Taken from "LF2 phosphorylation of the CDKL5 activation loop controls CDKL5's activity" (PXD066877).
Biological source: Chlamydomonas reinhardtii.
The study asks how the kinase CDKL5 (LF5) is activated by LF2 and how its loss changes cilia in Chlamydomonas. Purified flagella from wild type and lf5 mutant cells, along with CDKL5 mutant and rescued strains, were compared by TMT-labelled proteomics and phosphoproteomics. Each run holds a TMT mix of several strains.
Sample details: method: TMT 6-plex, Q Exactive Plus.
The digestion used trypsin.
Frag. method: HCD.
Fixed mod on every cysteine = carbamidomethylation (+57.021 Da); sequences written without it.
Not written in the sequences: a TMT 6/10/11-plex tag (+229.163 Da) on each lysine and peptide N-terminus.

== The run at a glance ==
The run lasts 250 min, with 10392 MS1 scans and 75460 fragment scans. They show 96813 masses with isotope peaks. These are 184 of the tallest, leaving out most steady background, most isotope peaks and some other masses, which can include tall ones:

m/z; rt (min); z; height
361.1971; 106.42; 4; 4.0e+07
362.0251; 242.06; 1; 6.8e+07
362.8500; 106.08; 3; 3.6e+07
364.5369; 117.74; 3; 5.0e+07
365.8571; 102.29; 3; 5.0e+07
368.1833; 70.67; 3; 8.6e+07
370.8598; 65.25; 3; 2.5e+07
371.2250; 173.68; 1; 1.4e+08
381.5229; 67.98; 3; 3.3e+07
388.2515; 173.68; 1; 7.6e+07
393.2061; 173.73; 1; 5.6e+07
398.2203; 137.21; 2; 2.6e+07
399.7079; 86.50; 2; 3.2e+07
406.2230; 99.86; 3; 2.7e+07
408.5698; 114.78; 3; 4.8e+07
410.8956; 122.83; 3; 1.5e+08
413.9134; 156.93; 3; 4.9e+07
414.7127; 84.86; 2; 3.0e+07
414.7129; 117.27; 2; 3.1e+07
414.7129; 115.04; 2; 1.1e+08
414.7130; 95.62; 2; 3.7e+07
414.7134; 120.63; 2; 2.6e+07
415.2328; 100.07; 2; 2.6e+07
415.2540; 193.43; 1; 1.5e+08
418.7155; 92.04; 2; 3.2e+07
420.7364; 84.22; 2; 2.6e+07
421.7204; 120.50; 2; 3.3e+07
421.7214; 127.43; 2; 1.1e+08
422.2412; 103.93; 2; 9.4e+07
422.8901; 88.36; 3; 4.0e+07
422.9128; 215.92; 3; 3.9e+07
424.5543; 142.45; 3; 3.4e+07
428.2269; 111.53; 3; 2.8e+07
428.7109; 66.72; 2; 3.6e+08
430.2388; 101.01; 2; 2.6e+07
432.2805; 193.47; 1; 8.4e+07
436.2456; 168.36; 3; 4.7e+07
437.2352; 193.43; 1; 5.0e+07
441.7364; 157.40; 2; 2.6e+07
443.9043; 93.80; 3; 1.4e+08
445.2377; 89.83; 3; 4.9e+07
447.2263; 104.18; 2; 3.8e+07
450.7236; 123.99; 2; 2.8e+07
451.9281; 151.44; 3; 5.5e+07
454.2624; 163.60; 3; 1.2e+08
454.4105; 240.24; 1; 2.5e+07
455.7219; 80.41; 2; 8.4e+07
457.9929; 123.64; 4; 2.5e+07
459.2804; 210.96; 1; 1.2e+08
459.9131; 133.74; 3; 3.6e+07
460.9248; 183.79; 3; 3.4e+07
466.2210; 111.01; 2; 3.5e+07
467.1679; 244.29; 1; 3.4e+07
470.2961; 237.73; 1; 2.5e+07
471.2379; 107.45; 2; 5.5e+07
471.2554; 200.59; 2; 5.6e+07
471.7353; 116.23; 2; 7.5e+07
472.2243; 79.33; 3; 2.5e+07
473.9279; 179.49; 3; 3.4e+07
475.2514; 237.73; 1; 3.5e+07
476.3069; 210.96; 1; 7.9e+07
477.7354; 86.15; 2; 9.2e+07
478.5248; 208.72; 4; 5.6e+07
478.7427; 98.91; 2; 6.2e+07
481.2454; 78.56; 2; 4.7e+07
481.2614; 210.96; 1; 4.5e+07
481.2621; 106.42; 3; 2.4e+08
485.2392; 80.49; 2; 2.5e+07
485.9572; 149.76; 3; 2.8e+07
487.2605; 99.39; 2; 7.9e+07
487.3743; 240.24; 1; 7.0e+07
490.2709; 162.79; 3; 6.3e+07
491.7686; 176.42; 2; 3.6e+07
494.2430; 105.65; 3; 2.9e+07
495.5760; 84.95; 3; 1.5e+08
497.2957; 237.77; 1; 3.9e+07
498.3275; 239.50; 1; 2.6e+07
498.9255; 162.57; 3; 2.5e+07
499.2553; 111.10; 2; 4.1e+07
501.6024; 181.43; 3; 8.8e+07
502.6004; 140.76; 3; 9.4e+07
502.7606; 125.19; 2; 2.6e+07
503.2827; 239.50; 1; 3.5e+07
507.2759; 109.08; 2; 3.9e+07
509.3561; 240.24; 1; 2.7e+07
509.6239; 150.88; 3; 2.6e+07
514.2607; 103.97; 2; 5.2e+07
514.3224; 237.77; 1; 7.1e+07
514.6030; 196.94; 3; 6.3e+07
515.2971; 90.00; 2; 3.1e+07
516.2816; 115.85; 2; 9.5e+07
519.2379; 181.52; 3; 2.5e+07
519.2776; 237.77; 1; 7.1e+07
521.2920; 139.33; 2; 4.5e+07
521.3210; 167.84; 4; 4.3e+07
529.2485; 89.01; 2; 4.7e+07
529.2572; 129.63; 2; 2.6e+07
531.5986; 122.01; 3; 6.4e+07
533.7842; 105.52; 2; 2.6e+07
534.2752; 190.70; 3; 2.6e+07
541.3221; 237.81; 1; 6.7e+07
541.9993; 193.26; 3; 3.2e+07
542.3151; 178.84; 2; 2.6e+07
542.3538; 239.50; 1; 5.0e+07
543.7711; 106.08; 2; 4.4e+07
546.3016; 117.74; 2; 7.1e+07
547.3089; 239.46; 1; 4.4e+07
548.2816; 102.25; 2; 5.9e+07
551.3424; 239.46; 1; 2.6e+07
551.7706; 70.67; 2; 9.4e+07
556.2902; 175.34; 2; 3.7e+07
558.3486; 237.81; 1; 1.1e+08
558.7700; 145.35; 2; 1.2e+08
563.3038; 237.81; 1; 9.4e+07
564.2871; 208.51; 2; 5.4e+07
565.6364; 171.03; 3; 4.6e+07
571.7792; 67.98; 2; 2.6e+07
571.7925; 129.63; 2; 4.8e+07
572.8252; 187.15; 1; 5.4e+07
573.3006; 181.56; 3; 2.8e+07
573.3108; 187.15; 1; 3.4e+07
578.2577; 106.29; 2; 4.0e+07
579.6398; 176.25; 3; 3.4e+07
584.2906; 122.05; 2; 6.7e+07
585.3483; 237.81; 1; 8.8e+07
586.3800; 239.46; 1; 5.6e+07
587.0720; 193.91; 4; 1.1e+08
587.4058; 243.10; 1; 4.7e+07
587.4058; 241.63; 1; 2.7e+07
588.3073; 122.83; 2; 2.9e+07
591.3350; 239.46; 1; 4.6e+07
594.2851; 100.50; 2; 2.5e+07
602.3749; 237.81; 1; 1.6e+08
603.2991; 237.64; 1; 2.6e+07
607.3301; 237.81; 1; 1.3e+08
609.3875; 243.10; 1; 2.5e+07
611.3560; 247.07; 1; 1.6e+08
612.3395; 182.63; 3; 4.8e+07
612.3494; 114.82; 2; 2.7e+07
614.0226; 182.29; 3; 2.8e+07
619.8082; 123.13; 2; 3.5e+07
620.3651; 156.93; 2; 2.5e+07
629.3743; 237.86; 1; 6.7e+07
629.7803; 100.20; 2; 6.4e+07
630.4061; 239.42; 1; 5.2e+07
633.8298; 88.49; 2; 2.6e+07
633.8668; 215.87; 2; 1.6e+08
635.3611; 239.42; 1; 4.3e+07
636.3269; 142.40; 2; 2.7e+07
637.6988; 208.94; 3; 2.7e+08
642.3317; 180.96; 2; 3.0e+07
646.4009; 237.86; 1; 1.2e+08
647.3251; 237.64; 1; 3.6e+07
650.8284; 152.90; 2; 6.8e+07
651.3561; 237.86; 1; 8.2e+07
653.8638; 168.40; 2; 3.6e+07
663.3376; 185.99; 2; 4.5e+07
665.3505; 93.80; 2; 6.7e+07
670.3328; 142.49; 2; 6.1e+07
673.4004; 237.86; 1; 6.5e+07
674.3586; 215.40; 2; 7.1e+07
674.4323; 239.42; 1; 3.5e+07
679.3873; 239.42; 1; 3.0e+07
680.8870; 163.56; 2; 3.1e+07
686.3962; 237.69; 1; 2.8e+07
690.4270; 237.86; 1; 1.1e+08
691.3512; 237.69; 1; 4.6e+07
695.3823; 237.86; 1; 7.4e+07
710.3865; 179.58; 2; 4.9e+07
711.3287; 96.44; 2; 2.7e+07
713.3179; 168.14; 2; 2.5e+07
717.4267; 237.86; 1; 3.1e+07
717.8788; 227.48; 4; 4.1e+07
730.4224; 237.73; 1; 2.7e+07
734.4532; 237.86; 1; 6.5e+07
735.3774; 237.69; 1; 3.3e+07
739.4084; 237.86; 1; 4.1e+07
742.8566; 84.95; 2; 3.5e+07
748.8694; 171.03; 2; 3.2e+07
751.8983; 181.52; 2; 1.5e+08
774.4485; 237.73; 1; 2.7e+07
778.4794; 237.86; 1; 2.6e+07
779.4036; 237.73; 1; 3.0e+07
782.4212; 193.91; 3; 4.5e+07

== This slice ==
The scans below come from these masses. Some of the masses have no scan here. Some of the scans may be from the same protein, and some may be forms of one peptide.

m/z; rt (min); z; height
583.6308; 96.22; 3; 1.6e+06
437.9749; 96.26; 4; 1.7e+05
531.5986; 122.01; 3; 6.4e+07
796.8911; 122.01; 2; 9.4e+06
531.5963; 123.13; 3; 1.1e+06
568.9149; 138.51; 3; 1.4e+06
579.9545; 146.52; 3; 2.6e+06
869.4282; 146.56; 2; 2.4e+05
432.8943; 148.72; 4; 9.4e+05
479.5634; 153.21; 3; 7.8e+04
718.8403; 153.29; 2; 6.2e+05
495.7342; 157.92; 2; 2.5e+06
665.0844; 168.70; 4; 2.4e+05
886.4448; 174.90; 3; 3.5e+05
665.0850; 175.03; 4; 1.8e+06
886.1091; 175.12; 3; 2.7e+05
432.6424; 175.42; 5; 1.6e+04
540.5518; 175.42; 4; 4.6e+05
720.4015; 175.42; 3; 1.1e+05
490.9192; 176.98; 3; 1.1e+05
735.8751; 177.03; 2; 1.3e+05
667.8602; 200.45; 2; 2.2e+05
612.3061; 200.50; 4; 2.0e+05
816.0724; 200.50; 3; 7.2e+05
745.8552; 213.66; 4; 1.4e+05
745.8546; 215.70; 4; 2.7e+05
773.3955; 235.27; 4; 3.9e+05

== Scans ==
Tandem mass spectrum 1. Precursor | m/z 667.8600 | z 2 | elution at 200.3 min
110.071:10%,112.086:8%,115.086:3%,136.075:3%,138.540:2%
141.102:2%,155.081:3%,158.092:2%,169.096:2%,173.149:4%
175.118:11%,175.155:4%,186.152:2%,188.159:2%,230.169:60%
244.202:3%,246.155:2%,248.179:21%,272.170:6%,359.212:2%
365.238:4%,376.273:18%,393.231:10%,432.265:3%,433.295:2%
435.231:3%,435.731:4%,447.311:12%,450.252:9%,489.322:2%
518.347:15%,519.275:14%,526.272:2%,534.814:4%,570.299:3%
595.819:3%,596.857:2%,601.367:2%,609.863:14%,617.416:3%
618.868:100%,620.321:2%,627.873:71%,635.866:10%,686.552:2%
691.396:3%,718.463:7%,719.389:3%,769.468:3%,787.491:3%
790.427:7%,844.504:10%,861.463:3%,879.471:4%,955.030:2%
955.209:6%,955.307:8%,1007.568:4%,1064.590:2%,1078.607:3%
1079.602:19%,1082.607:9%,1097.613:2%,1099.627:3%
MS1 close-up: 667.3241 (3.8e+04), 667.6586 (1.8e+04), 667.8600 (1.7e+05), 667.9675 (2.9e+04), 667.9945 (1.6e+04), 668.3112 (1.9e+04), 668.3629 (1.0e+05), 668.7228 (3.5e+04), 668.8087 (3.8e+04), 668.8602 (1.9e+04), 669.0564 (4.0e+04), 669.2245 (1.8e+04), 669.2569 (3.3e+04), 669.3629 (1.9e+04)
Explained peaks: 376.273 = y1; 447.311 = y2; 518.347 = y3; 617.416 = y4; 718.463 = y5; 393.231 = b1; 450.252 = b2; 844.504 = y7-98; 519.275 = b3-98; 620.321 = b4-98; 719.389 = b5-98; 790.427 = b6-98; 861.463 = b7-98; 365.238 = a1; 618.868 = parent-98^2+; 136.075 = immonium Y; 230.169 = whole tag
Top hit: YGS[+79.9663]TVAAK, 99%

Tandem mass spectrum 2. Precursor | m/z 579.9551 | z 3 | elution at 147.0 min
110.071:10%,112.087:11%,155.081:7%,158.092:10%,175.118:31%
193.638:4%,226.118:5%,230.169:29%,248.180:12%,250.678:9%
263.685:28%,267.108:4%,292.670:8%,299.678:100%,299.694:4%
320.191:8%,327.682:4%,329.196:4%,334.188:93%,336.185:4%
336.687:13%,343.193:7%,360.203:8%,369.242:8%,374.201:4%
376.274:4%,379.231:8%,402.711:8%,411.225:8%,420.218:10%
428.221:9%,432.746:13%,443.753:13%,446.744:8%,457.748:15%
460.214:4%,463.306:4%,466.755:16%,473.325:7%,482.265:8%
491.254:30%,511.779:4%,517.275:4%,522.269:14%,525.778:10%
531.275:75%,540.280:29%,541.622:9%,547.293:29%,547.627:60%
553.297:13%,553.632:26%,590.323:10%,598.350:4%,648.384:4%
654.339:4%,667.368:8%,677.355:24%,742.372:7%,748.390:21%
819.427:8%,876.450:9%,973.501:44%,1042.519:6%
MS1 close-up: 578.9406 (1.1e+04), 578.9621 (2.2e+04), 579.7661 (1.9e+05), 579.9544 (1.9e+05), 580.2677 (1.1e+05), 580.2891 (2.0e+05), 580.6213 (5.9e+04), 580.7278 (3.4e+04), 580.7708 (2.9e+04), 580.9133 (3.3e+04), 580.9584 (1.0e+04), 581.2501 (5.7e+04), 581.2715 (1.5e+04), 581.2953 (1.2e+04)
Explained peaks: 175.118 = y1; 420.218 = y4; 491.254 = y5; 590.323 = y6; 677.355 = y7; 748.390 = y8; 819.427 = y9; 876.450 = y10; 973.501 = y11; 193.638 = b1^2+; 598.350 = b3; 299.678 = b3^2+; 460.214 = b6^2+; 158.092 = y1-17; 1042.519 = y12-98; 667.368 = b4-98; 334.188 = b4-98^2+; 411.225 = b6-98^2+; 446.744 = b7-98^2+; 482.265 = b8-98^2+; 525.778 = b9-98^2+; 547.293 = parent-98^3+; 155.081 = internal-PG; 226.118 = internal-PGA; 112.087 = immonium R-17; 230.169 = whole tag
Top hit: RPDS[+79.9663]PGAASVASSAR, 99%

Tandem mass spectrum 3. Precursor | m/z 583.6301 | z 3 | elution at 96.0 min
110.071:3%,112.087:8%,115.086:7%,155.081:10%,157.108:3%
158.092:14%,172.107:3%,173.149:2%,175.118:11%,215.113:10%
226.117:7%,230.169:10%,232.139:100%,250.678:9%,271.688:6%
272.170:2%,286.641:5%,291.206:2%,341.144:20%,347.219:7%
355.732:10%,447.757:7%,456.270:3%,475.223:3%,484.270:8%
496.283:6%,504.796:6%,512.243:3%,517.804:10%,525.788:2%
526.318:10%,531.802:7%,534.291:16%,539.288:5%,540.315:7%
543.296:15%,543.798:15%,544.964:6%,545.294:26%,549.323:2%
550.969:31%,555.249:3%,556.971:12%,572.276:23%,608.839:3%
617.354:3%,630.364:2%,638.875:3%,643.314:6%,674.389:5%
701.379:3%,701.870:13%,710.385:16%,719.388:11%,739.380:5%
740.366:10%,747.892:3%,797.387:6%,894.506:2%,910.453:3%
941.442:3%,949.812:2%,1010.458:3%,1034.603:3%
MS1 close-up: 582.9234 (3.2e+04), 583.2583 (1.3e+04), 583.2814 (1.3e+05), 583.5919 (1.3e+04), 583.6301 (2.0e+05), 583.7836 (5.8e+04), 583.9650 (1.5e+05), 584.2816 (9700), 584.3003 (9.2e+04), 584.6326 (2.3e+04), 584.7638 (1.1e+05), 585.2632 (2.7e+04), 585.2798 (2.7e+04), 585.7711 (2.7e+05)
Explained peaks: 175.118 = y1; 232.139 = y2; 475.223 = y5; 572.276 = y6; 286.641 = y6^2+; 643.314 = y7; 740.366 = y8; 797.387 = y9; 941.442 = y11; 271.688 = b2^2+; 157.108 = y1-18; 158.092 = y1-17; 215.113 = y2-17; 555.249 = y6-17; 1010.458 = y12-98; 355.732 = b4-98^2+; 456.270 = b7-98^2+; 504.796 = b8-98^2+; 540.315 = b9-98^2+; 617.354 = b11-98^2+; 710.385 = b13-98^2+; 550.969 = parent-98^3+; 155.081 = internal-GP; 226.117 = internal-GPA; 341.144 = internal-PGAD; 112.087 = immonium R-17; 230.169 = whole tag
Top hit: RRVS[+79.9663]GSGPAPGADGR, 98%

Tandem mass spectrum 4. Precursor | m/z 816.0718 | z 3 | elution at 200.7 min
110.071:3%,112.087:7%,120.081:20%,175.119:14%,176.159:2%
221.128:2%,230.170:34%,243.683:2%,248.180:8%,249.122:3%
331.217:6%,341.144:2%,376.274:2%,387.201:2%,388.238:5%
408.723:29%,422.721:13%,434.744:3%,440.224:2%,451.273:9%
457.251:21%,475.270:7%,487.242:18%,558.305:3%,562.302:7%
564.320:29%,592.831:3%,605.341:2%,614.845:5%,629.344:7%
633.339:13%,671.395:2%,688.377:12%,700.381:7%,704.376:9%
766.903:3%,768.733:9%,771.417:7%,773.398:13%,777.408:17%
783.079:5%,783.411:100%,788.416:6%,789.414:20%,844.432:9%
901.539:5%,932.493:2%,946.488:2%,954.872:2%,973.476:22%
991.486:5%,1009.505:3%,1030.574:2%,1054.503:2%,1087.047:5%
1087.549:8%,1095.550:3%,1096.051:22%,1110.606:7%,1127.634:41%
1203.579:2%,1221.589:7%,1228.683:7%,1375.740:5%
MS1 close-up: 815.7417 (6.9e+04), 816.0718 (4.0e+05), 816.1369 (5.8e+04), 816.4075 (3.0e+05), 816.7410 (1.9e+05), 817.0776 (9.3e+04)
Explained peaks: 175.119 = y1; 457.251 = y4; 901.539 = y6; 451.273 = y6^2+; 1030.574 = y7; 1127.634 = y8; 564.320 = y8^2+; 1228.683 = y9; 614.845 = y9^2+; 1375.740 = y10; 688.377 = y10^2+; 788.416 = y12^2+; 331.217 = b1; 388.238 = b2; 475.270 = b3; 562.302 = b4; 633.339 = b5; 704.376 = b6; 440.224 = y4-17; 1110.606 = y8-17; 1009.505 = y18-98^2+; 773.398 = b7-98; 844.432 = b8-98; 973.476 = b9-98; 1221.589 = b11-98; 946.488 = b15-98^2+; 1087.549 = b18-98^2+; 605.341 = a5; 783.411 = parent-98^3+; 221.128 = internal-FT-28; 249.122 = internal-FT; 671.395 = internal-PESK; 112.087 = immonium R-17; 120.081 = immonium F; 230.170 = whole tag
Top hit: TGSSAAS[+79.9663]AEFTPESKPANR, 99%

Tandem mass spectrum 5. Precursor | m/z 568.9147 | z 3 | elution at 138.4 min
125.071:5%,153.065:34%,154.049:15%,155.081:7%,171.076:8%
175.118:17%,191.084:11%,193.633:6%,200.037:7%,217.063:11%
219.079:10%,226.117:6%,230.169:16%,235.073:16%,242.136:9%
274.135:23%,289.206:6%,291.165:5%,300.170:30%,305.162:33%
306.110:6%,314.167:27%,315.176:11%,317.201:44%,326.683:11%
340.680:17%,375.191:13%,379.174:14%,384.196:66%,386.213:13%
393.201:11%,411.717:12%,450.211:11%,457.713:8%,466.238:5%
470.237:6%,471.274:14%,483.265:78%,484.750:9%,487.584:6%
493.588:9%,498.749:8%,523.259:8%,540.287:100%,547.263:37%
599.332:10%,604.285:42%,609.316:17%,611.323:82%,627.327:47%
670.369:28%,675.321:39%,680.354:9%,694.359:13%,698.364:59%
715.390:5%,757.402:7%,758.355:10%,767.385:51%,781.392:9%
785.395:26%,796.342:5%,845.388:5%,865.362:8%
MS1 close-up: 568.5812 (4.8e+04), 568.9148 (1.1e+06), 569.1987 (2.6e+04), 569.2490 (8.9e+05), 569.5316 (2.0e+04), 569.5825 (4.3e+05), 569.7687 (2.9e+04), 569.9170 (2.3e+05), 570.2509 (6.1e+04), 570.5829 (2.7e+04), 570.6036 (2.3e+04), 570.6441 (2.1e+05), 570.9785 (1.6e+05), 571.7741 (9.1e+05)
Explained peaks: 175.118 = y1; 379.174 = y3; 450.211 = y4; 547.263 = y5; 274.135 = y5^2+; 604.285 = y6; 675.321 = y7; 317.201 = b1; 471.274 = b3; 796.342 = b6; 153.065 = y2-17^2+; 315.176 = y3-64; 386.213 = y4-64; 483.265 = y5-64; 242.136 = y5-64^2+; 540.287 = y6-64; 611.323 = y7-64; 758.355 = y8-64; 845.388 = y9-64; 627.327 = b5-98; 698.364 = b6-98; 785.395 = b7-98; 865.362 = b7-18; 289.206 = a1; 226.117 = internal-AGP; 306.110 = internal-ASM[+15.9949]; 230.169 = whole tag
Top hit: SPGS[+79.9663]SASM[+15.9949]AGPAGM[+15.9949]R, 80% or SPGSS[+79.9663]ASM[+15.9949]AGPAGM[+15.9949]R, 20%
Too few site-determining ions to place the modification firmly.

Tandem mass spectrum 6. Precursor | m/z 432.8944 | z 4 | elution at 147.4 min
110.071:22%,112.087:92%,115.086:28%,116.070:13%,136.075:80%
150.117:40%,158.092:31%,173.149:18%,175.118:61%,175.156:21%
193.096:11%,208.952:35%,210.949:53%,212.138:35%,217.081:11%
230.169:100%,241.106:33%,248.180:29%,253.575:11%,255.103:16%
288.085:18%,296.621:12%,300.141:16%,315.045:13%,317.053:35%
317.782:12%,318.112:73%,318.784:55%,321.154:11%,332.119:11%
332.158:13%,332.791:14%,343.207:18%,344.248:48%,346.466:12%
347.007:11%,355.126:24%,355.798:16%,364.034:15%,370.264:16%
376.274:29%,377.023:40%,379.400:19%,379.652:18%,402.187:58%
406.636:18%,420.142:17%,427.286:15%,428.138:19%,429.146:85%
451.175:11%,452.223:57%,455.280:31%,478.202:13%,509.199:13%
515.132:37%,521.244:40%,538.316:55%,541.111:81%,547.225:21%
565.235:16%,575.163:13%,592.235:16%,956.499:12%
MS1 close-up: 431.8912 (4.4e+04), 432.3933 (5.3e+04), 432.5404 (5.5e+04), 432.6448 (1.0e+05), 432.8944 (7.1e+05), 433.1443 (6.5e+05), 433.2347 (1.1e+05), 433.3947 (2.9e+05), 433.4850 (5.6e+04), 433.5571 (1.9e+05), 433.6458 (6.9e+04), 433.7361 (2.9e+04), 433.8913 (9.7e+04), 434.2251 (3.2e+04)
Explained peaks: no ion series assigned
Top hit: unidentified

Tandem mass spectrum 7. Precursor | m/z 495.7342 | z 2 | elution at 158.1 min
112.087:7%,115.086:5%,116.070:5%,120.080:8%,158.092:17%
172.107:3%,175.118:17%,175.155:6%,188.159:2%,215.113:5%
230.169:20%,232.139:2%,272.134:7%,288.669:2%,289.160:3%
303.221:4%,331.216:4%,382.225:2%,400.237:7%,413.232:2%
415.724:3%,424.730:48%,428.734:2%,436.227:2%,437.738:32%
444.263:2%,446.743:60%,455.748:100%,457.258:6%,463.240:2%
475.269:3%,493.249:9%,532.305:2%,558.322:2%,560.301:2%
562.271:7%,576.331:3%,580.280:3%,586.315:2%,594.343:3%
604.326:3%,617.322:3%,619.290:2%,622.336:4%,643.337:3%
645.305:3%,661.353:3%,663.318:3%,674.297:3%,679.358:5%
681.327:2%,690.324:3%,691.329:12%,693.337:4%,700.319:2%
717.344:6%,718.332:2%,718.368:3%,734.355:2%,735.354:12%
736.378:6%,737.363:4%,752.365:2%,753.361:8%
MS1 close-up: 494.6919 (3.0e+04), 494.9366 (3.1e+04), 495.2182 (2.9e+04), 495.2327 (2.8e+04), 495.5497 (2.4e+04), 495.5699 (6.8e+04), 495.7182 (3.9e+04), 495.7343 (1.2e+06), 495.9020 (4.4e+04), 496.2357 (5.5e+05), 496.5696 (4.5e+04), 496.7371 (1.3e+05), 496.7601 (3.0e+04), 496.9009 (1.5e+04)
Explained peaks: 175.118 = y1; 232.139 = y2; 289.160 = y3; 436.227 = y4; 493.249 = y5; 331.216 = b1; 158.092 = y1-17; 215.113 = y2-17; 272.134 = y3-17; 562.271 = y6-98; 400.237 = b2-98; 457.258 = b3-98; 604.326 = b4-98; 661.353 = b5-98; 718.368 = b6-98; 303.221 = a1; 446.743 = parent-98^2+; 112.087 = immonium R-17; 120.080 = immonium F; 230.169 = whole tag
Top hit: TS[+79.9663]GFGGR, 90% or T[+79.9663]SGFGGR, 5%
Too few site-determining ions to place the modification firmly.

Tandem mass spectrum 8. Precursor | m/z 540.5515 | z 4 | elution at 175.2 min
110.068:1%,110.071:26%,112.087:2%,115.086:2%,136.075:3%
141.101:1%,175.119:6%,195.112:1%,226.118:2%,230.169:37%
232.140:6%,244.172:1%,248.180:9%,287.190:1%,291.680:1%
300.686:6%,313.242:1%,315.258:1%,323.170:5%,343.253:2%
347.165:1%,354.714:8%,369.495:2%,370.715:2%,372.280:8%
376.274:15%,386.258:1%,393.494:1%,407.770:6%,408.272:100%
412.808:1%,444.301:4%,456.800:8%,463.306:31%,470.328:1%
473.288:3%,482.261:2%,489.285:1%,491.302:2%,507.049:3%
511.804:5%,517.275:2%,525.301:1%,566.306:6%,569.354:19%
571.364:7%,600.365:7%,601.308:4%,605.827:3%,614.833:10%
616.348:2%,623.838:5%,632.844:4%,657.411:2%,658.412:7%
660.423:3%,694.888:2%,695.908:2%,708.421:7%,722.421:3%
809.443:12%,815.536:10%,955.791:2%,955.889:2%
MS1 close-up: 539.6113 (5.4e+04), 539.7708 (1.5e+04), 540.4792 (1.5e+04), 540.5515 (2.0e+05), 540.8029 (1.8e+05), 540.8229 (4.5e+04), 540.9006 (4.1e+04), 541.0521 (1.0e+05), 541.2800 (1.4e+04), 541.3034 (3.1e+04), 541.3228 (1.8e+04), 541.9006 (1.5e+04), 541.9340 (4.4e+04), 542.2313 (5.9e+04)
Explained peaks: 376.274 = y1; 463.306 = y2; 600.365 = y3; 300.686 = y3^2+; 343.253 = b1; 815.536 = b3; 408.272 = b3^2+; 456.800 = b4^2+; 569.354 = b7^2+; 291.680 = y3-18^2+; 370.715 = y5-98^2+; 623.838 = y11-98^2+; 695.908 = b10-98^2+; 315.258 = a1; 195.112 = internal-PP; 226.118 = internal-PAG; 323.170 = internal-PPAG; 473.288 = internal-KD; 110.071 = immonium H; 230.169 = whole tag
Top hit: IKDPPAGPSS[+79.9663]AHSK, 85% or IKDPPAGPS[+79.9663]SAHSK, 10%
Too few site-determining ions to place the modification firmly.

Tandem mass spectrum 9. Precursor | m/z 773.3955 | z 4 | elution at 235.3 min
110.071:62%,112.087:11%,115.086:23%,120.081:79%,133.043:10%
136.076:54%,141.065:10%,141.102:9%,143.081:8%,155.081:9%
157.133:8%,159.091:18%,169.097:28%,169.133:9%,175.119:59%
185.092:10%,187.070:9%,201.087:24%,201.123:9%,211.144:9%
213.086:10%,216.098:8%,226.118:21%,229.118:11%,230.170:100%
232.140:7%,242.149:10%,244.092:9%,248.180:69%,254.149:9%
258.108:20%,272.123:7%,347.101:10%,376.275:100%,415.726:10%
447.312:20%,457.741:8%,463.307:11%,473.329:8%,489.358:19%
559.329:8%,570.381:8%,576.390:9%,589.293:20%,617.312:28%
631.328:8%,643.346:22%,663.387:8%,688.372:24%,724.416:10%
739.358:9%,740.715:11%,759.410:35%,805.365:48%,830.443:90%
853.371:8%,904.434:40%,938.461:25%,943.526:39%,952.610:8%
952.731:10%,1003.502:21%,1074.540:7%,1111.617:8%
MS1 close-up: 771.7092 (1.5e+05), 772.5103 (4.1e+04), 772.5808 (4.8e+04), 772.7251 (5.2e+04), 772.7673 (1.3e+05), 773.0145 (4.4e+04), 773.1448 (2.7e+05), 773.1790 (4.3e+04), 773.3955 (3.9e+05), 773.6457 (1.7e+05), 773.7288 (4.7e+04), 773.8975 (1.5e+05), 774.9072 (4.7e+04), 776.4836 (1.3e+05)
Explained peaks: 175.119 = y1; 589.293 = y5; 805.365 = y7; 904.434 = y8; 1003.502 = y9; 1074.540 = y10; 559.329 = b3; 688.372 = b4; 759.410 = b5; 830.443 = b6; 943.526 = b7; 1111.617 = b9-18; 242.149 = internal-AAV; 272.123 = internal-EAA; 347.101 = internal-CAD; 112.087 = immonium R-17; 133.043 = immonium C(cam); 230.170 = whole tag
Top hit: ETVEAALVSLCADLNEAAVVSEGEVER at M+1, 90%

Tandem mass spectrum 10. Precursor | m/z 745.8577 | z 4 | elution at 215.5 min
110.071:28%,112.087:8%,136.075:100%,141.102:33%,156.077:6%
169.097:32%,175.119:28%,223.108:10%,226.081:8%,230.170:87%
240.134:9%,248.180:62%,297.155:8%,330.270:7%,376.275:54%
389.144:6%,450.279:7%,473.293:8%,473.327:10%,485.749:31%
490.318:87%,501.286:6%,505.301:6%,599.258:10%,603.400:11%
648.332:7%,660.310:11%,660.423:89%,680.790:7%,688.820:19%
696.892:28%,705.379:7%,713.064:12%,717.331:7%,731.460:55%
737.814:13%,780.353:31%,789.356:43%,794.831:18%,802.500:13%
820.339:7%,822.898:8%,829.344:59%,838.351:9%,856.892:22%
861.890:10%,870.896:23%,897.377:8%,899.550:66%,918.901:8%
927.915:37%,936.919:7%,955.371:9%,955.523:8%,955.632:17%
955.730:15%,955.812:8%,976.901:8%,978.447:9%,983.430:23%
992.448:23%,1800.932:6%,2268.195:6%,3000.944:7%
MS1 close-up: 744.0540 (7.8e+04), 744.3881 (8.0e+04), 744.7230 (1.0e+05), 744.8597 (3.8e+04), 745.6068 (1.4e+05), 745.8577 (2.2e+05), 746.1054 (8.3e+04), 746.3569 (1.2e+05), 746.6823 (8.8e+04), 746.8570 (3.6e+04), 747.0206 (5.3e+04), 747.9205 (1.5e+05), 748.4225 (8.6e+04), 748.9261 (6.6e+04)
Explained peaks: 376.275 = y1; 490.318 = y2; 603.400 = y3; 660.423 = y4; 731.460 = y5; 802.500 = y6; 899.550 = y7; 450.279 = y7^2+; 599.258 = b9^2+; 680.790 = b10^2+; 737.814 = b12^2+; 794.831 = b14^2+; 838.351 = b15^2+; 976.901 = b17^2+; 473.293 = y2-17; 485.749 = b8-98^2+; 660.310 = b11-98^2+; 688.820 = b12-98^2+; 717.331 = b13-98^2+; 789.356 = b15-98^2+; 829.344 = b15-18^2+; 870.896 = b16-98^2+; 927.915 = b17-98^2+; 141.102 = internal-PA-28; 169.097 = internal-PA; 240.134 = internal-PAA; 297.155 = internal-QPA; 112.087 = immonium R-17; 136.075 = immonium Y; 230.170 = whole tag
Top hit: GAAS[+79.9663]NRSDEYGGGGSYNQPAAGLNK at M+1, 60% or GAASNRS[+79.9663]DEYGGGGSYNQPAAGLNK at M+1, 35%
Too few site-determining ions to place the modification firmly.

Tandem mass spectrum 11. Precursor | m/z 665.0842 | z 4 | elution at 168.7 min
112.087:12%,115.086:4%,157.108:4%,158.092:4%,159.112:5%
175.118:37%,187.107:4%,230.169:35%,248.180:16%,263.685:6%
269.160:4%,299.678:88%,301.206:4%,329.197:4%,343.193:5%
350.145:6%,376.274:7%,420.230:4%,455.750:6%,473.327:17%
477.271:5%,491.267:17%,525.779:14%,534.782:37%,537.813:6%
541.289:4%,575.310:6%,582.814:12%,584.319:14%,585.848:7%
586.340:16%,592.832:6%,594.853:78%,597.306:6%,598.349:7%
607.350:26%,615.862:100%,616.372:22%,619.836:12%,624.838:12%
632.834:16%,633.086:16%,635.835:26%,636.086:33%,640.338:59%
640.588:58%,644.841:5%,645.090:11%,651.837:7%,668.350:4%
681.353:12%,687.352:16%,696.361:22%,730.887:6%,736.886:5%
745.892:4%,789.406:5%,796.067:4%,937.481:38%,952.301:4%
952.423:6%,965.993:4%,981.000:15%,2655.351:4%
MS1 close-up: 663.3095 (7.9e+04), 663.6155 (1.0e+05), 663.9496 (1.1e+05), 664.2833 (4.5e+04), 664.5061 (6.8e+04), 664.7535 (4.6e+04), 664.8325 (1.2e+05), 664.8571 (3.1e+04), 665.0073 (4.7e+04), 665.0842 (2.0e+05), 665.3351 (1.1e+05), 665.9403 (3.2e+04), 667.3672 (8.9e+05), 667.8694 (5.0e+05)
Explained peaks: 175.118 = y1; 597.306 = y7; 937.481 = y11; 582.814 = y13^2+; 598.349 = b3; 299.678 = b3^2+; 343.193 = b4^2+; 420.230 = b6^2+; 455.750 = b7^2+; 491.267 = b8^2+; 534.782 = b9^2+; 584.319 = b10^2+; 619.836 = b11^2+; 157.108 = y1-18; 158.092 = y1-17; 696.361 = y16-98^2+; 745.892 = y17-98^2+; 789.406 = y18-98^2+; 981.000 = y23-98^2+; 668.350 = b4-17; 525.779 = b9-18^2+; 575.310 = b10-18^2+; 640.338 = parent-98^4+; 159.112 = internal-SV-28; 187.107 = internal-SV; 112.087 = immonium R-17; 230.169 = whole tag; 640.588 = parent-98^4+ M+1
Top hit: RPDSPGAASVASS[+79.9663]ARPGSVGGGPPGR at M+1, 65% or RPDSPGAASVAS[+79.9663]SARPGSVGGGPPGR at M+1, 30%
Too few site-determining ions to place the modification firmly.

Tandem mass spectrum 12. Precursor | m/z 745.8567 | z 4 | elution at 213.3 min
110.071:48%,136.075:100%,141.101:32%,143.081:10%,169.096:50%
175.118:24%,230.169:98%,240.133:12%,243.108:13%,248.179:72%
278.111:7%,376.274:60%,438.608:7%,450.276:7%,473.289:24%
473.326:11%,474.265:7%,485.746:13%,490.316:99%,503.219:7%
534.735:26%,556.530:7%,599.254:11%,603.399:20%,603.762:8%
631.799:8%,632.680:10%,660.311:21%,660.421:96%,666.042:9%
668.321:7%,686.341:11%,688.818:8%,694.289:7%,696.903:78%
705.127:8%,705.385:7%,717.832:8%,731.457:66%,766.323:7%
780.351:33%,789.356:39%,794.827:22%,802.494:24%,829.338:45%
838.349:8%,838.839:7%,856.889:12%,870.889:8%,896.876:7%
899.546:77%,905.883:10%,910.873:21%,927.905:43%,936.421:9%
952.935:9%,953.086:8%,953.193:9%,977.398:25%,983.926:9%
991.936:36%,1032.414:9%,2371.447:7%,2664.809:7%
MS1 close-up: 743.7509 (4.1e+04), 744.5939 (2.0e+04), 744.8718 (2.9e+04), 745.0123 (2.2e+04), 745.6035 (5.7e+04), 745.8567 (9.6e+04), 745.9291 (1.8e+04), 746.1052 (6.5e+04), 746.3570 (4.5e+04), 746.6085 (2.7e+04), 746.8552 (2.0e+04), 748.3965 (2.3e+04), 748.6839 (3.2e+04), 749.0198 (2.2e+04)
Explained peaks: 376.274 = y1; 490.316 = y2; 603.399 = y3; 660.421 = y4; 731.457 = y5; 802.494 = y6; 899.546 = y7; 450.276 = y7^2+; 534.735 = b8^2+; 599.254 = b9^2+; 766.323 = b13^2+; 794.827 = b14^2+; 838.349 = b15^2+; 473.289 = y2-17; 485.746 = b8-98^2+; 631.799 = b10-98^2+; 660.311 = b11-98^2+; 688.818 = b12-98^2+; 789.356 = b15-98^2+; 829.338 = b15-18^2+; 870.889 = b16-98^2+; 910.873 = b16-18^2+; 927.905 = b17-98^2+; 991.936 = b18-98^2+; 1032.414 = b18-17^2+; 141.101 = internal-PA-28; 143.081 = internal-AA; 169.096 = internal-PA; 240.133 = internal-PAA; 243.108 = internal-NQ; 278.111 = internal-YN; 503.219 = internal-YNQP; 136.075 = immonium Y; 230.169 = whole tag
Top hit: GAAS[+79.9663]NRSDEYGGGGSYNQPAAGLNK at M+1, 70% or GAASNRS[+79.9663]DEYGGGGSYNQPAAGLNK at M+1, 25%
Too few site-determining ions to place the modification firmly.

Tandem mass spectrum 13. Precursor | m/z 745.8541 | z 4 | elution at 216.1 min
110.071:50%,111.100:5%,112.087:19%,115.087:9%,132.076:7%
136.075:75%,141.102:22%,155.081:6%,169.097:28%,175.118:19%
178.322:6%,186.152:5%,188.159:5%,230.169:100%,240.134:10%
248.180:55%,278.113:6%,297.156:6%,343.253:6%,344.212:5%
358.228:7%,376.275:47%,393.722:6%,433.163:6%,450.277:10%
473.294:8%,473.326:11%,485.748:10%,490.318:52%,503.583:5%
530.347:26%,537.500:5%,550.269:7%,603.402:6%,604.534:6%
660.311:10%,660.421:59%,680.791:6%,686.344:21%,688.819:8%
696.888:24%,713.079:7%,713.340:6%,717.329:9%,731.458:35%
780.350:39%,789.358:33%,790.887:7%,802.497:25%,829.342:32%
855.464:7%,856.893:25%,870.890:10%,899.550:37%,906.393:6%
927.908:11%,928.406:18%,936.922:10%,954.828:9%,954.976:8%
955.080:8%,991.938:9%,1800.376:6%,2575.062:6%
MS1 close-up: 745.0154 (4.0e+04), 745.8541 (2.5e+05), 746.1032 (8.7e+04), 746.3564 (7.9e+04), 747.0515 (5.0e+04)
Explained peaks: 376.275 = y1; 490.318 = y2; 603.402 = y3; 660.421 = y4; 731.458 = y5; 802.497 = y6; 899.550 = y7; 450.277 = y7^2+; 358.228 = b2; 393.722 = b6^2+; 680.791 = b10^2+; 473.294 = y2-17; 855.464 = b7-98; 485.748 = b8-98^2+; 550.269 = b9-98^2+; 660.311 = b11-98^2+; 688.819 = b12-98^2+; 717.329 = b13-98^2+; 789.358 = b15-98^2+; 829.342 = b15-18^2+; 870.890 = b16-98^2+; 927.908 = b17-98^2+; 991.938 = b18-98^2+; 141.102 = internal-PA-28; 169.097 = internal-PA; 240.134 = internal-PAA; 278.113 = internal-YN; 297.156 = internal-QPA; 112.087 = immonium R-17; 136.075 = immonium Y; 230.169 = whole tag; 928.406 = b17-98^2+ M+1
Top hit: GAASNRS[+79.9663]DEYGGGGSYNQPAAGLNK at M+1, 65% or GAAS[+79.9663]NRSDEYGGGGSYNQPAAGLNK at M+1, 20% or GAASNRS[+79.9663]DEYGGGGSYN[+0.9840]QPAAGLNK, 10%

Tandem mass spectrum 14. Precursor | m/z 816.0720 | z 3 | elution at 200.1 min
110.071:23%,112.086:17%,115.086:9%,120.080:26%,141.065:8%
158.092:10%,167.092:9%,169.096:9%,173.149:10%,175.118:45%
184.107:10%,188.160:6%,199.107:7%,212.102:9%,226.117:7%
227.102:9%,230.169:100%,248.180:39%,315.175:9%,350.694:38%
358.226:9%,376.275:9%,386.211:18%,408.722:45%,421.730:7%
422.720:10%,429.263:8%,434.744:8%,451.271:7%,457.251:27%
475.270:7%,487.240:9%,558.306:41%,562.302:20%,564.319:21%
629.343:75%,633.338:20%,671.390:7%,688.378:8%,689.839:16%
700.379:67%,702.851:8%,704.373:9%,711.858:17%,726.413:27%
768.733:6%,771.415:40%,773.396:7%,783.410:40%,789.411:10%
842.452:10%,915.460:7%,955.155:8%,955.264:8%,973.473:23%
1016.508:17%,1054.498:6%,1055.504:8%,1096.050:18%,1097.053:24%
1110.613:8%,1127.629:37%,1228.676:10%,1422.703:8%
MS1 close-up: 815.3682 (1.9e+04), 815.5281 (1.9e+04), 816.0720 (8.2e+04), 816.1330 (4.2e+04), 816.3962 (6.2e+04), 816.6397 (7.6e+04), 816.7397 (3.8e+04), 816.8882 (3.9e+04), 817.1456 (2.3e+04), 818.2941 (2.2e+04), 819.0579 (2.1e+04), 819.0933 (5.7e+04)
The same precursor as scan 4. Shared peaks include that scan's b6, y1, y4, y6^2+, y8, y8^2+, y9 and y10^2+.
Explained peaks: 175.118 = y1; 457.251 = y4; 451.271 = y6^2+; 1127.629 = y8; 564.319 = y8^2+; 1228.676 = y9; 688.378 = y10^2+; 475.270 = b3; 562.302 = b4; 633.338 = b5; 704.373 = b6; 158.092 = y1-17; 1110.613 = y8-17; 773.396 = b7-98; 973.473 = b9-98; 783.410 = parent-98^3+; 671.390 = internal-PESK; 112.086 = immonium R-17; 120.080 = immonium F; 230.169 = whole tag
Top hit: TGSSAAS[+79.9663]AEFTPESKPANR, 99%

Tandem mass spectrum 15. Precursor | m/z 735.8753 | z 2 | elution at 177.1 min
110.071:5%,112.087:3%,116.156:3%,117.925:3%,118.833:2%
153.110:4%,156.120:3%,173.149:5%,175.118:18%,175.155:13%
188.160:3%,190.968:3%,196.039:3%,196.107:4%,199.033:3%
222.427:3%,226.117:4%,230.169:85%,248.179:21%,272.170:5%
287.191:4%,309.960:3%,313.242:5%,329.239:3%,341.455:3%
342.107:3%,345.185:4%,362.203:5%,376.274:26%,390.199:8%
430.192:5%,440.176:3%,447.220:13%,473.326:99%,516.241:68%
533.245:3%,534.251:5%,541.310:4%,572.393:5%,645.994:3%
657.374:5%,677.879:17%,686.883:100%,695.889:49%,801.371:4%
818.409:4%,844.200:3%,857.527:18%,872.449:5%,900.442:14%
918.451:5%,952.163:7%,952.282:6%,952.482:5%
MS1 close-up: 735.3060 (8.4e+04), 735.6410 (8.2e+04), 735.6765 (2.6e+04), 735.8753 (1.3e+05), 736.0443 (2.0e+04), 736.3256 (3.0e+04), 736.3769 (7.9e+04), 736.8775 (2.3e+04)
Explained peaks: 376.274 = y1; 473.326 = y2; 572.393 = y3; 857.527 = y6; 390.199 = b1; 447.220 = b2; 516.241 = b3-98; 801.371 = b6-98; 900.442 = b7-98; 362.203 = a1; 686.883 = parent-98^2+; 230.169 = whole tag
Top hit: CGS[+79.9663]PSTVPK, 95%

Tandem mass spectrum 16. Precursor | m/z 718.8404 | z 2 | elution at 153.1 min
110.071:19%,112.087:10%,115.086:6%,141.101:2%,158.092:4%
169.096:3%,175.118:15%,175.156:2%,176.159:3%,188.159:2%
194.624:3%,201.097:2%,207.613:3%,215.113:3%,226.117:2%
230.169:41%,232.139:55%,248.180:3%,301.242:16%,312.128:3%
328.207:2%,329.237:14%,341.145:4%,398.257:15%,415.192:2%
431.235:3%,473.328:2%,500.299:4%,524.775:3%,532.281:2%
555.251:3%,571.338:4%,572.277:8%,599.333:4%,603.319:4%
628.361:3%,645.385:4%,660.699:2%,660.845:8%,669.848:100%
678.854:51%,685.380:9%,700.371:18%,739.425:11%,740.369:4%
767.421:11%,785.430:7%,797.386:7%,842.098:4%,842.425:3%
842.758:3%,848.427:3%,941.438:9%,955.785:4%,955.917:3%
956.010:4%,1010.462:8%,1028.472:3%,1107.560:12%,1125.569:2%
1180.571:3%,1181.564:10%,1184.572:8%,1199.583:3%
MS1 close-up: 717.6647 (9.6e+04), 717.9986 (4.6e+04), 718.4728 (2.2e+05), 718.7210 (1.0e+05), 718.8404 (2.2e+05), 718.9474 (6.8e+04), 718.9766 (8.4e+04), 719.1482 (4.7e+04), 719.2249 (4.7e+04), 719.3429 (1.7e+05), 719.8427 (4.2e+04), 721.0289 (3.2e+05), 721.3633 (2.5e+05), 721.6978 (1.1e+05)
Compared with scan 3, this peptide measures about 312.20 Da lighter. Shared peaks include scan 3's y1, y2, y6, y8, y9 and y11.
Explained peaks: 175.118 = y1; 232.139 = y2; 572.277 = y6; 740.369 = y8; 797.386 = y9; 941.438 = y11; 329.237 = b1; 158.092 = y1-17; 215.113 = y2-17; 555.251 = y6-17; 1010.462 = y12-98; 398.257 = b2-98; 599.333 = b5-98; 767.421 = b7-98; 1107.560 = b11-98; 301.242 = a1; 669.848 = parent-98^2+; 141.101 = internal-PA-28; 169.096 = internal-PA; 226.117 = internal-GPA; 341.145 = internal-PGAD; 112.087 = immonium R-17; 230.169 = whole tag
Top hit: VS[+79.9663]GSGPAPGADGR, 98%

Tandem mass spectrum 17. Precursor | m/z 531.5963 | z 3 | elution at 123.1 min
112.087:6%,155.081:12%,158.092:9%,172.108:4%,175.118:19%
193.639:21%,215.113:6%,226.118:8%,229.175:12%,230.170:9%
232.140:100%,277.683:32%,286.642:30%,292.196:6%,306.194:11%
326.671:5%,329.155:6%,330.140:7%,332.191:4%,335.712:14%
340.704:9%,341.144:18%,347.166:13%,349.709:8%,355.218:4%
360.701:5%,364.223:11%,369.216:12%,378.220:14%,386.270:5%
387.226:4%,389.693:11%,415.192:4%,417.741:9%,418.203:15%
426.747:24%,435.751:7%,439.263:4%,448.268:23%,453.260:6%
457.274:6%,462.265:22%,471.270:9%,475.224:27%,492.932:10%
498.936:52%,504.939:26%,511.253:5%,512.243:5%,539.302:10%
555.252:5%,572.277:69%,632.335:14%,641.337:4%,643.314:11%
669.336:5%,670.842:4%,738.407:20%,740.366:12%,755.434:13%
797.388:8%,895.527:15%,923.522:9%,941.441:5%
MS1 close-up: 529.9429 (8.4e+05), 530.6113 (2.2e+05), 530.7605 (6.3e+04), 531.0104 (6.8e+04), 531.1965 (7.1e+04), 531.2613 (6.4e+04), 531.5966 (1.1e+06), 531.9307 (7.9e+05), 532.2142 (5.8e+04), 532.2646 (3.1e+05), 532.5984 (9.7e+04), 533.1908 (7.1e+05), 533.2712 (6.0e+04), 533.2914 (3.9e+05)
Relative to scan 16, the neutral mass is about 156.10 Da heavier. Shared peaks include that scan's y1, y2, y6, y8, y9 and y11.
Explained peaks: 175.118 = y1; 232.140 = y2; 347.166 = y3; 418.203 = y4; 475.224 = y5; 572.277 = y6; 286.642 = y6^2+; 643.314 = y7; 740.366 = y8; 797.388 = y9; 941.441 = y11; 386.270 = b1; 193.639 = b1^2+; 326.671 = b3^2+; 511.253 = b8^2+; 158.092 = y1-17; 215.113 = y2-17; 329.155 = y3-18; 330.140 = y3-17; 555.252 = y6-17; 277.683 = b3-98^2+; 306.194 = b4-98^2+; 349.709 = b5-98^2+; 389.693 = b5-18^2+; 755.434 = b6-98; 378.220 = b6-98^2+; 426.747 = b7-98^2+; 923.522 = b8-98; 462.265 = b8-98^2+; 539.302 = b10-98^2+; 632.335 = b12-98^2+; 498.936 = parent-98^3+; 155.081 = internal-GP; 226.118 = internal-GPA; 341.144 = internal-PGAD; 112.087 = immonium R-17; 230.170 = whole tag
Top hit: RVS[+79.9663]GSGPAPGADGR, 99%

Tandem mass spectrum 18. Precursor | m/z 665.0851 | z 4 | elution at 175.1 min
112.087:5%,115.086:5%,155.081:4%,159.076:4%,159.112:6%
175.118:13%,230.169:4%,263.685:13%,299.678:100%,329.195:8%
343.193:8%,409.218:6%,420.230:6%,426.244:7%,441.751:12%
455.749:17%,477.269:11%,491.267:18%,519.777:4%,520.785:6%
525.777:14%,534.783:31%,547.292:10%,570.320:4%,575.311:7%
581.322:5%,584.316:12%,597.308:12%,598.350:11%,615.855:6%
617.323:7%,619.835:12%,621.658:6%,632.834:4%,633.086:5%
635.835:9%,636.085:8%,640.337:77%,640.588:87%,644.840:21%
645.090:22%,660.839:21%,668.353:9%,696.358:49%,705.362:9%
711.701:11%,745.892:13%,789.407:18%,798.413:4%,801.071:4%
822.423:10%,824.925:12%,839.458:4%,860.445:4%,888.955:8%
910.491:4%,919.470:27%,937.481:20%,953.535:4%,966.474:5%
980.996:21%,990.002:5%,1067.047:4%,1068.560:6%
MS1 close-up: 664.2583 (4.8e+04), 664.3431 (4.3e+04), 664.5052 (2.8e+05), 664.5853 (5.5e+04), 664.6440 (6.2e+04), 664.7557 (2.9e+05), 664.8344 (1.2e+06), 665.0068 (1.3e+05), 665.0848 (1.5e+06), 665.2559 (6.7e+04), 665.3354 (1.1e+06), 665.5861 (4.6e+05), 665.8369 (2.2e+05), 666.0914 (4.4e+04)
Explained peaks: 175.118 = y1; 329.195 = y3; 426.244 = y4; 597.308 = y7; 937.481 = y11; 547.292 = y12^2+; 598.350 = b3; 299.678 = b3^2+; 343.193 = b4^2+; 839.458 = b6; 420.230 = b6^2+; 910.491 = b7; 455.749 = b7^2+; 491.267 = b8^2+; 1068.560 = b9; 534.783 = b9^2+; 584.316 = b10^2+; 619.835 = b11^2+; 409.218 = y4-17; 919.470 = y11-18; 617.323 = y14-98^2+; 660.839 = y15-98^2+; 696.358 = y16-98^2+; 745.892 = y17-98^2+; 789.407 = y18-98^2+; 824.925 = y19-98^2+; 860.445 = y20-98^2+; 888.955 = y21-98^2+; 980.996 = y23-98^2+; 581.322 = b3-17; 668.353 = b4-17; 822.423 = b6-17; 525.777 = b9-18^2+; 575.311 = b10-18^2+; 1067.047 = b22-98^2+; 640.337 = parent-98^4+; 155.081 = internal-PG; 159.076 = internal-AS; 112.087 = immonium R-17; 230.169 = whole tag; 640.588 = parent-98^4+ M+1
Top hit: RPDSPGAASVASS[+79.9663]ARPGSVGGGPPGR at M+1, 55% or RPDSPGAASVASSARPGS[+79.9663]VGGGPPGR at M+1, 35% or RPDSPGAASVAS[+79.9663]SARPGSVGGGPPGR at M+1, 5%
Too few site-determining ions to place the modification firmly.

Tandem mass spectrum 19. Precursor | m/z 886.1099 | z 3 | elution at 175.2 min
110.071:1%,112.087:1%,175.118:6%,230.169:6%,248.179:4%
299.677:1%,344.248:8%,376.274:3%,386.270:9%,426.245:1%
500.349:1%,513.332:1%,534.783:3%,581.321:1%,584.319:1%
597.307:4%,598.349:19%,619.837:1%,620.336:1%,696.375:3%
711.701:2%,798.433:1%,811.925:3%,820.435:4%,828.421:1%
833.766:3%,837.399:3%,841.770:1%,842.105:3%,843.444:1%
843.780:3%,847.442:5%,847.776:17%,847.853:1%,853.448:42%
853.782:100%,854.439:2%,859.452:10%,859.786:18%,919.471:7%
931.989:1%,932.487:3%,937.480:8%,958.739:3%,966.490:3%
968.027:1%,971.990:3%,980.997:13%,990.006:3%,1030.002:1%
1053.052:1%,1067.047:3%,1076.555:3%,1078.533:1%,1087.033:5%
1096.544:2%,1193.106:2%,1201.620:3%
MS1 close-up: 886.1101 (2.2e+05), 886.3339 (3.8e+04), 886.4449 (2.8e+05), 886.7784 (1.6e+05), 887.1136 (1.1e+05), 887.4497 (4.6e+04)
Explained peaks: 175.118 = y1; 426.245 = y4; 597.307 = y7; 696.375 = y8; 386.270 = b1; 598.349 = b3; 299.677 = b3^2+; 534.783 = b9^2+; 584.319 = b10^2+; 619.837 = b11^2+; 820.435 = b15^2+; 919.471 = y11-98; 937.480 = y22-98^2+; 980.997 = y23-98^2+; 1087.033 = y25-98^2+; 581.321 = b3-17; 811.925 = b15-17^2+; 931.989 = b18-98^2+; 1067.047 = b22-98^2+; 853.448 = parent-98^3+; 112.087 = immonium R-17; 230.169 = whole tag; 620.336 = b11^2+ M+1; 853.782 = parent-98^3+ M+1
Top hit: RPDSPGAASVASSARPGS[+79.9663]VGGGPPGR, 30% or RPDSPGAASVAS[+79.9663]SARPGSVGGGPPGR, 30% or RPDSPGAASVASS[+79.9663]ARPGSVGGGPPGR, 25%
Too few site-determining ions to place the modification firmly.

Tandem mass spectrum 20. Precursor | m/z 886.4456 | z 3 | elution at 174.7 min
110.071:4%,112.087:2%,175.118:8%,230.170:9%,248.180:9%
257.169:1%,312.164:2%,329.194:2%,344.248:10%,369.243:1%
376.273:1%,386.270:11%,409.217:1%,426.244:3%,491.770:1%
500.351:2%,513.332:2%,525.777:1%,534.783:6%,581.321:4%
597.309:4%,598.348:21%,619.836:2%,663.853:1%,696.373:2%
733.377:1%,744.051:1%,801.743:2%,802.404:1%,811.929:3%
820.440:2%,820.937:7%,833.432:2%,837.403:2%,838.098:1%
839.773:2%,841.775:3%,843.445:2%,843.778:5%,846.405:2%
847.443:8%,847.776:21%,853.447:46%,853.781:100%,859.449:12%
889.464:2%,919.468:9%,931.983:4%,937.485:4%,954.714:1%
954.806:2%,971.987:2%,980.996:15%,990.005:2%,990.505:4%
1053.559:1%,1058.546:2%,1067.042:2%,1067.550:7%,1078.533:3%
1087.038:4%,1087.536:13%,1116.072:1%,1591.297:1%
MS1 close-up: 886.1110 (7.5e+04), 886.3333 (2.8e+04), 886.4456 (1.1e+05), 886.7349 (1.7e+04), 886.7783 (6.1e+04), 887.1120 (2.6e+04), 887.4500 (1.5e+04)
Explained peaks: 175.118 = y1; 329.194 = y3; 426.244 = y4; 597.309 = y7; 696.373 = y8; 386.270 = b1; 598.348 = b3; 534.783 = b9^2+; 619.836 = b11^2+; 820.440 = b15^2+; 1087.536 = b21^2+; 312.164 = y3-17; 409.217 = y4-17; 919.468 = y11-98; 937.485 = y22-98^2+; 980.996 = y23-98^2+; 1087.038 = y25-98^2+; 581.321 = b3-17; 525.777 = b9-18^2+; 733.377 = b14-18^2+; 811.929 = b15-17^2+; 931.983 = b18-98^2+; 1067.042 = b22-98^2+; 853.447 = parent-98^3+; 112.087 = immonium R-17; 230.170 = whole tag; 820.937 = b15^2+ M+1; 853.781 = parent-98^3+ M+1; 1067.550 = b22-98^2+ M+1
Top hit: RPDSPGAASVASSARPGS[+79.9663]VGGGPPGR at M+1, 40% or RPDSPGAASVAS[+79.9663]SARPGSVGGGPPGR at M+1, 20% or RPDSPGAASVASS[+79.9663]ARPGSVGGGPPGR at M+1, 20%
Too few site-determining ions to place the modification firmly.

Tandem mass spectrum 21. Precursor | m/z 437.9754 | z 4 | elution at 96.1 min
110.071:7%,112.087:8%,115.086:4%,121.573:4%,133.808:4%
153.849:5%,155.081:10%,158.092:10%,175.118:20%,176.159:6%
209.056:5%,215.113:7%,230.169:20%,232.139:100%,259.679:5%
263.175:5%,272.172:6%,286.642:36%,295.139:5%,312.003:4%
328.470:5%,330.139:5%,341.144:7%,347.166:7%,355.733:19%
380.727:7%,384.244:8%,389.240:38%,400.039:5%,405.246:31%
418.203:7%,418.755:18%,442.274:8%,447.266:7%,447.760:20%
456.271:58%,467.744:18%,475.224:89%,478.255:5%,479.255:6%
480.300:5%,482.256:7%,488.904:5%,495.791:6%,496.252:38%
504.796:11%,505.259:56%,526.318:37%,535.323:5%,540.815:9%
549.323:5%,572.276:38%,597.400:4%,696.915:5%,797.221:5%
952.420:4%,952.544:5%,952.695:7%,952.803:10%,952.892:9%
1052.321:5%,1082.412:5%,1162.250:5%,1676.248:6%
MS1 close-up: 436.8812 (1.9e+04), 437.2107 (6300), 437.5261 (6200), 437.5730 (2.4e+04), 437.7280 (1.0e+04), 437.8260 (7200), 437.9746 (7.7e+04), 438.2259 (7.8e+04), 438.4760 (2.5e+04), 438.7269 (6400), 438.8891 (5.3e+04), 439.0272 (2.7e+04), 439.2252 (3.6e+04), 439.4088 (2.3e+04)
Same neutral mass as scan 3, in a different charge state and at about the same time. Recurring here: that scan's y1, y2, y5, y6 and y6^2+.
Explained peaks: 175.118 = y1; 232.139 = y2; 347.166 = y3; 418.203 = y4; 475.224 = y5; 572.276 = y6; 286.642 = y6^2+; 505.259 = b7^2+; 158.092 = y1-17; 215.113 = y2-17; 330.139 = y3-17; 263.175 = b2-17^2+; 355.733 = b4-98^2+; 384.244 = b5-98^2+; 467.744 = b6-18^2+; 456.271 = b7-98^2+; 496.252 = b7-18^2+; 504.796 = b8-98^2+; 155.081 = internal-GP; 341.144 = internal-PGAD; 112.087 = immonium R-17; 230.169 = whole tag
Top hit: RRVS[+79.9663]GSGPAPGADGR, 99%

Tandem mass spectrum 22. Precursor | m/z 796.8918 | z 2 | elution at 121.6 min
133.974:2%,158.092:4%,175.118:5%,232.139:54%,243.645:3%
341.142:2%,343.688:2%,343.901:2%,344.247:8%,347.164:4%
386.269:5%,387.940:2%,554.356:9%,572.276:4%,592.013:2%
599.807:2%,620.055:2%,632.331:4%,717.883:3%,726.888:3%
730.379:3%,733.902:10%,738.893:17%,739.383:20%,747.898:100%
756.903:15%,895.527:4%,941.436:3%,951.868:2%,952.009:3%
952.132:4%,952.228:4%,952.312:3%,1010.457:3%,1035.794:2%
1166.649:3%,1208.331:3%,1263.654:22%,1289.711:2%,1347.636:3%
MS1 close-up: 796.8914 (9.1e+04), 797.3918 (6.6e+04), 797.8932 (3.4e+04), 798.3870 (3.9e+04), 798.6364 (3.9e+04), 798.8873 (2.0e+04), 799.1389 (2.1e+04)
Same neutral mass as scan 17, in a different charge state, but 2 min earlier. Recurring here: scan 17's b1, y1, y2, y3, y6 and y11.
Explained peaks: 175.118 = y1; 232.139 = y2; 347.164 = y3; 572.276 = y6; 941.436 = y11; 386.269 = b1; 158.092 = y1-17; 1010.457 = y12-98; 554.356 = b3-98; 1263.654 = b12-98; 632.331 = b12-98^2+; 747.898 = parent-98^2+; 341.142 = internal-PGAD
Top hit: RVS[+79.9663]GSGPAPGADGR, 98%

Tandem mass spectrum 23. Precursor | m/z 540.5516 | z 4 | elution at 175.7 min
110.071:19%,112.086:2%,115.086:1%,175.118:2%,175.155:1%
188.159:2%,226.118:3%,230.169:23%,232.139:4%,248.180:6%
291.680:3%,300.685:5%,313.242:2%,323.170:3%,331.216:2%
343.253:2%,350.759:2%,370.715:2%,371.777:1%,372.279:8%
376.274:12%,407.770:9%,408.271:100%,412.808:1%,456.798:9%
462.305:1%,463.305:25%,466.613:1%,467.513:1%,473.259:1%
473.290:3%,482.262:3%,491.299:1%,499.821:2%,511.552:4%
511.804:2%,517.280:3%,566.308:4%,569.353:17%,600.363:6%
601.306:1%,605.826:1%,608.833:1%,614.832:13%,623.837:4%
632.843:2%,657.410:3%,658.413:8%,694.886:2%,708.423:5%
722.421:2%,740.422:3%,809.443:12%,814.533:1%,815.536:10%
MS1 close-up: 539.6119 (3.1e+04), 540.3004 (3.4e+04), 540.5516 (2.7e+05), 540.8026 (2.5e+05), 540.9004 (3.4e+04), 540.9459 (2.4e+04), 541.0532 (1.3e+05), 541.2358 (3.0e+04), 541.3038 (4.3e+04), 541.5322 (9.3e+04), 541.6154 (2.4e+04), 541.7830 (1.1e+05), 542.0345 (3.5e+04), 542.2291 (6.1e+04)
The same precursor as scan 8. Shared peaks include that scan's b3, b3^2+, b4^2+, b7^2+, y1, y2, y3 and y3^2+.
Explained peaks: 376.274 = y1; 463.305 = y2; 600.363 = y3; 300.685 = y3^2+; 343.253 = b1; 350.759 = b2^2+; 815.536 = b3; 408.271 = b3^2+; 456.798 = b4^2+; 569.353 = b7^2+; 291.680 = y3-18^2+; 740.422 = y5-98; 370.715 = y5-98^2+; 623.837 = y11-98^2+; 226.118 = internal-PAG; 323.170 = internal-PPAG; 473.290 = internal-KD; 110.071 = immonium H; 230.169 = whole tag
Top hit: IKDPPAGPSS[+79.9663]AHSK, 90% or IKDPPAGPS[+79.9663]SAHSK, 5%
Too few site-determining ions to place the modification firmly.

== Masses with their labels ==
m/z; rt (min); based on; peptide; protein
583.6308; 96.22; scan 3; RRVS[+79.9663]GSGPAPGADGR; Flagellar associated protein (A0A2K3DDV4)
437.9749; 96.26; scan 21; RRVS[+79.9663]GSGPAPGADGR; Flagellar associated protein (A0A2K3DDV4)
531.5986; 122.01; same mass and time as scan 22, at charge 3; RVS[+79.9663]GSGPAPGADGR; Flagellar associated protein (A0A2K3DDV4)
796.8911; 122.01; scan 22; RVS[+79.9663]GSGPAPGADGR; Flagellar associated protein (A0A2K3DDV4)
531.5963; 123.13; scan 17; RVS[+79.9663]GSGPAPGADGR; Flagellar associated protein (A0A2K3DDV4)
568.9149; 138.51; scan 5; SPGS[+79.9663]SASM[+15.9949]AGPAGM[+15.9949]R (site uncertain); Flagellar associated protein (A0A2K3DDV4)
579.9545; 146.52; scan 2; RPDS[+79.9663]PGAASVASSAR; Flagellar associated protein (A0A2K3DDV4)
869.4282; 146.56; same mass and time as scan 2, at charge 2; RPDS[+79.9663]PGAASVASSAR; Flagellar associated protein (A0A2K3DDV4)
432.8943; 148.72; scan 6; no label; -
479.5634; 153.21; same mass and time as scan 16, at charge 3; VS[+79.9663]GSGPAPGADGR; Flagellar associated protein (A0A2K3DDV4)
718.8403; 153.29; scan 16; VS[+79.9663]GSGPAPGADGR; Flagellar associated protein (A0A2K3DDV4)
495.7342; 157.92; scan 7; TS[+79.9663]GFGGR (site uncertain); Uncharacterized protein (A0A2K3DSJ4)
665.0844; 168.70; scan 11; RPDSPGAASVASS[+79.9663]ARPGSVGGGPPGR at M+1 (site uncertain); Flagellar associated protein (A0A2K3DDV4)
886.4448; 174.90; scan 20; RPDSPGAASVASSARPGS[+79.9663]VGGGPPGR at M+1 (only a guess); Flagellar associated protein (A0A2K3DDV4), if the peptide is right
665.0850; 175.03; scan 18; RPDSPGAASVASS[+79.9663]ARPGSVGGGPPGR at M+1 (site uncertain); Flagellar associated protein (A0A2K3DDV4)
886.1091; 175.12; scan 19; RPDSPGAASVASSARPGS[+79.9663]VGGGPPGR (site uncertain); Flagellar associated protein (A0A2K3DDV4)
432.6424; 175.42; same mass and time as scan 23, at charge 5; IKDPPAGPSS[+79.9663]AHSK (site uncertain); Uncharacterized protein (A0A2K3DSJ4)
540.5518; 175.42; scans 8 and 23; IKDPPAGPSS[+79.9663]AHSK (site uncertain); Uncharacterized protein (A0A2K3DSJ4)
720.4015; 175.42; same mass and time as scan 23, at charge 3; IKDPPAGPSS[+79.9663]AHSK (site uncertain); Uncharacterized protein (A0A2K3DSJ4)
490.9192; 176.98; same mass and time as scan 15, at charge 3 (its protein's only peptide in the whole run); CGS[+79.9663]PSTVPK; Tubulin tyrosine ligase (A0A2K3DVB9) (rests on one peptide)
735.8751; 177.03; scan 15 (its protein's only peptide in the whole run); CGS[+79.9663]PSTVPK; Tubulin tyrosine ligase (A0A2K3DVB9) (rests on one peptide)
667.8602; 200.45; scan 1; YGS[+79.9663]TVAAK; Flagellar associated protein (A0A2K3DDV4)
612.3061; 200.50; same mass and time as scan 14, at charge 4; TGSSAAS[+79.9663]AEFTPESKPANR; Uncharacterized protein (A0A2K3DSJ4)
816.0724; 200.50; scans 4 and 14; TGSSAAS[+79.9663]AEFTPESKPANR; Uncharacterized protein (A0A2K3DSJ4)
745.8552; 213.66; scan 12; GAAS[+79.9663]NRSDEYGGGGSYNQPAAGLNK at M+1 (site uncertain); Uncharacterized protein (A0A2K3DSJ4)
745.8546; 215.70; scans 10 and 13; GAASNRS[+79.9663]DEYGGGGSYNQPAAGLNK at M+1 (modification uncertain); Uncharacterized protein (A0A2K3DSJ4)
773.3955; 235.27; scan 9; ETVEAALVSLCADLNEAAVVSEGEVER at M+1; Flagellar associated protein (A0A2K3DDV4)

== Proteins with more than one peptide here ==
- Scans 1, 2, 3, 5, 9, 11, 16, 17, 18, 19, 21 and 22: 8 peptides of Flagellar associated protein (CHLRE_09g387689v5, A0A2K3DDV4). These scans cover residues 46-53, 209-235 and 1007-1062 of its 1638 residues. Scan 20 may belong here too.
- Scans 4, 7, 8, 10, 12, 13, 14 and 23: 4 peptides of Uncharacterized protein (CHLRE_05g241900v5, A0A2K3DSJ4). These scans cover residues 24-42, 257-270, 312-318 and 379-403 of its 453 residues.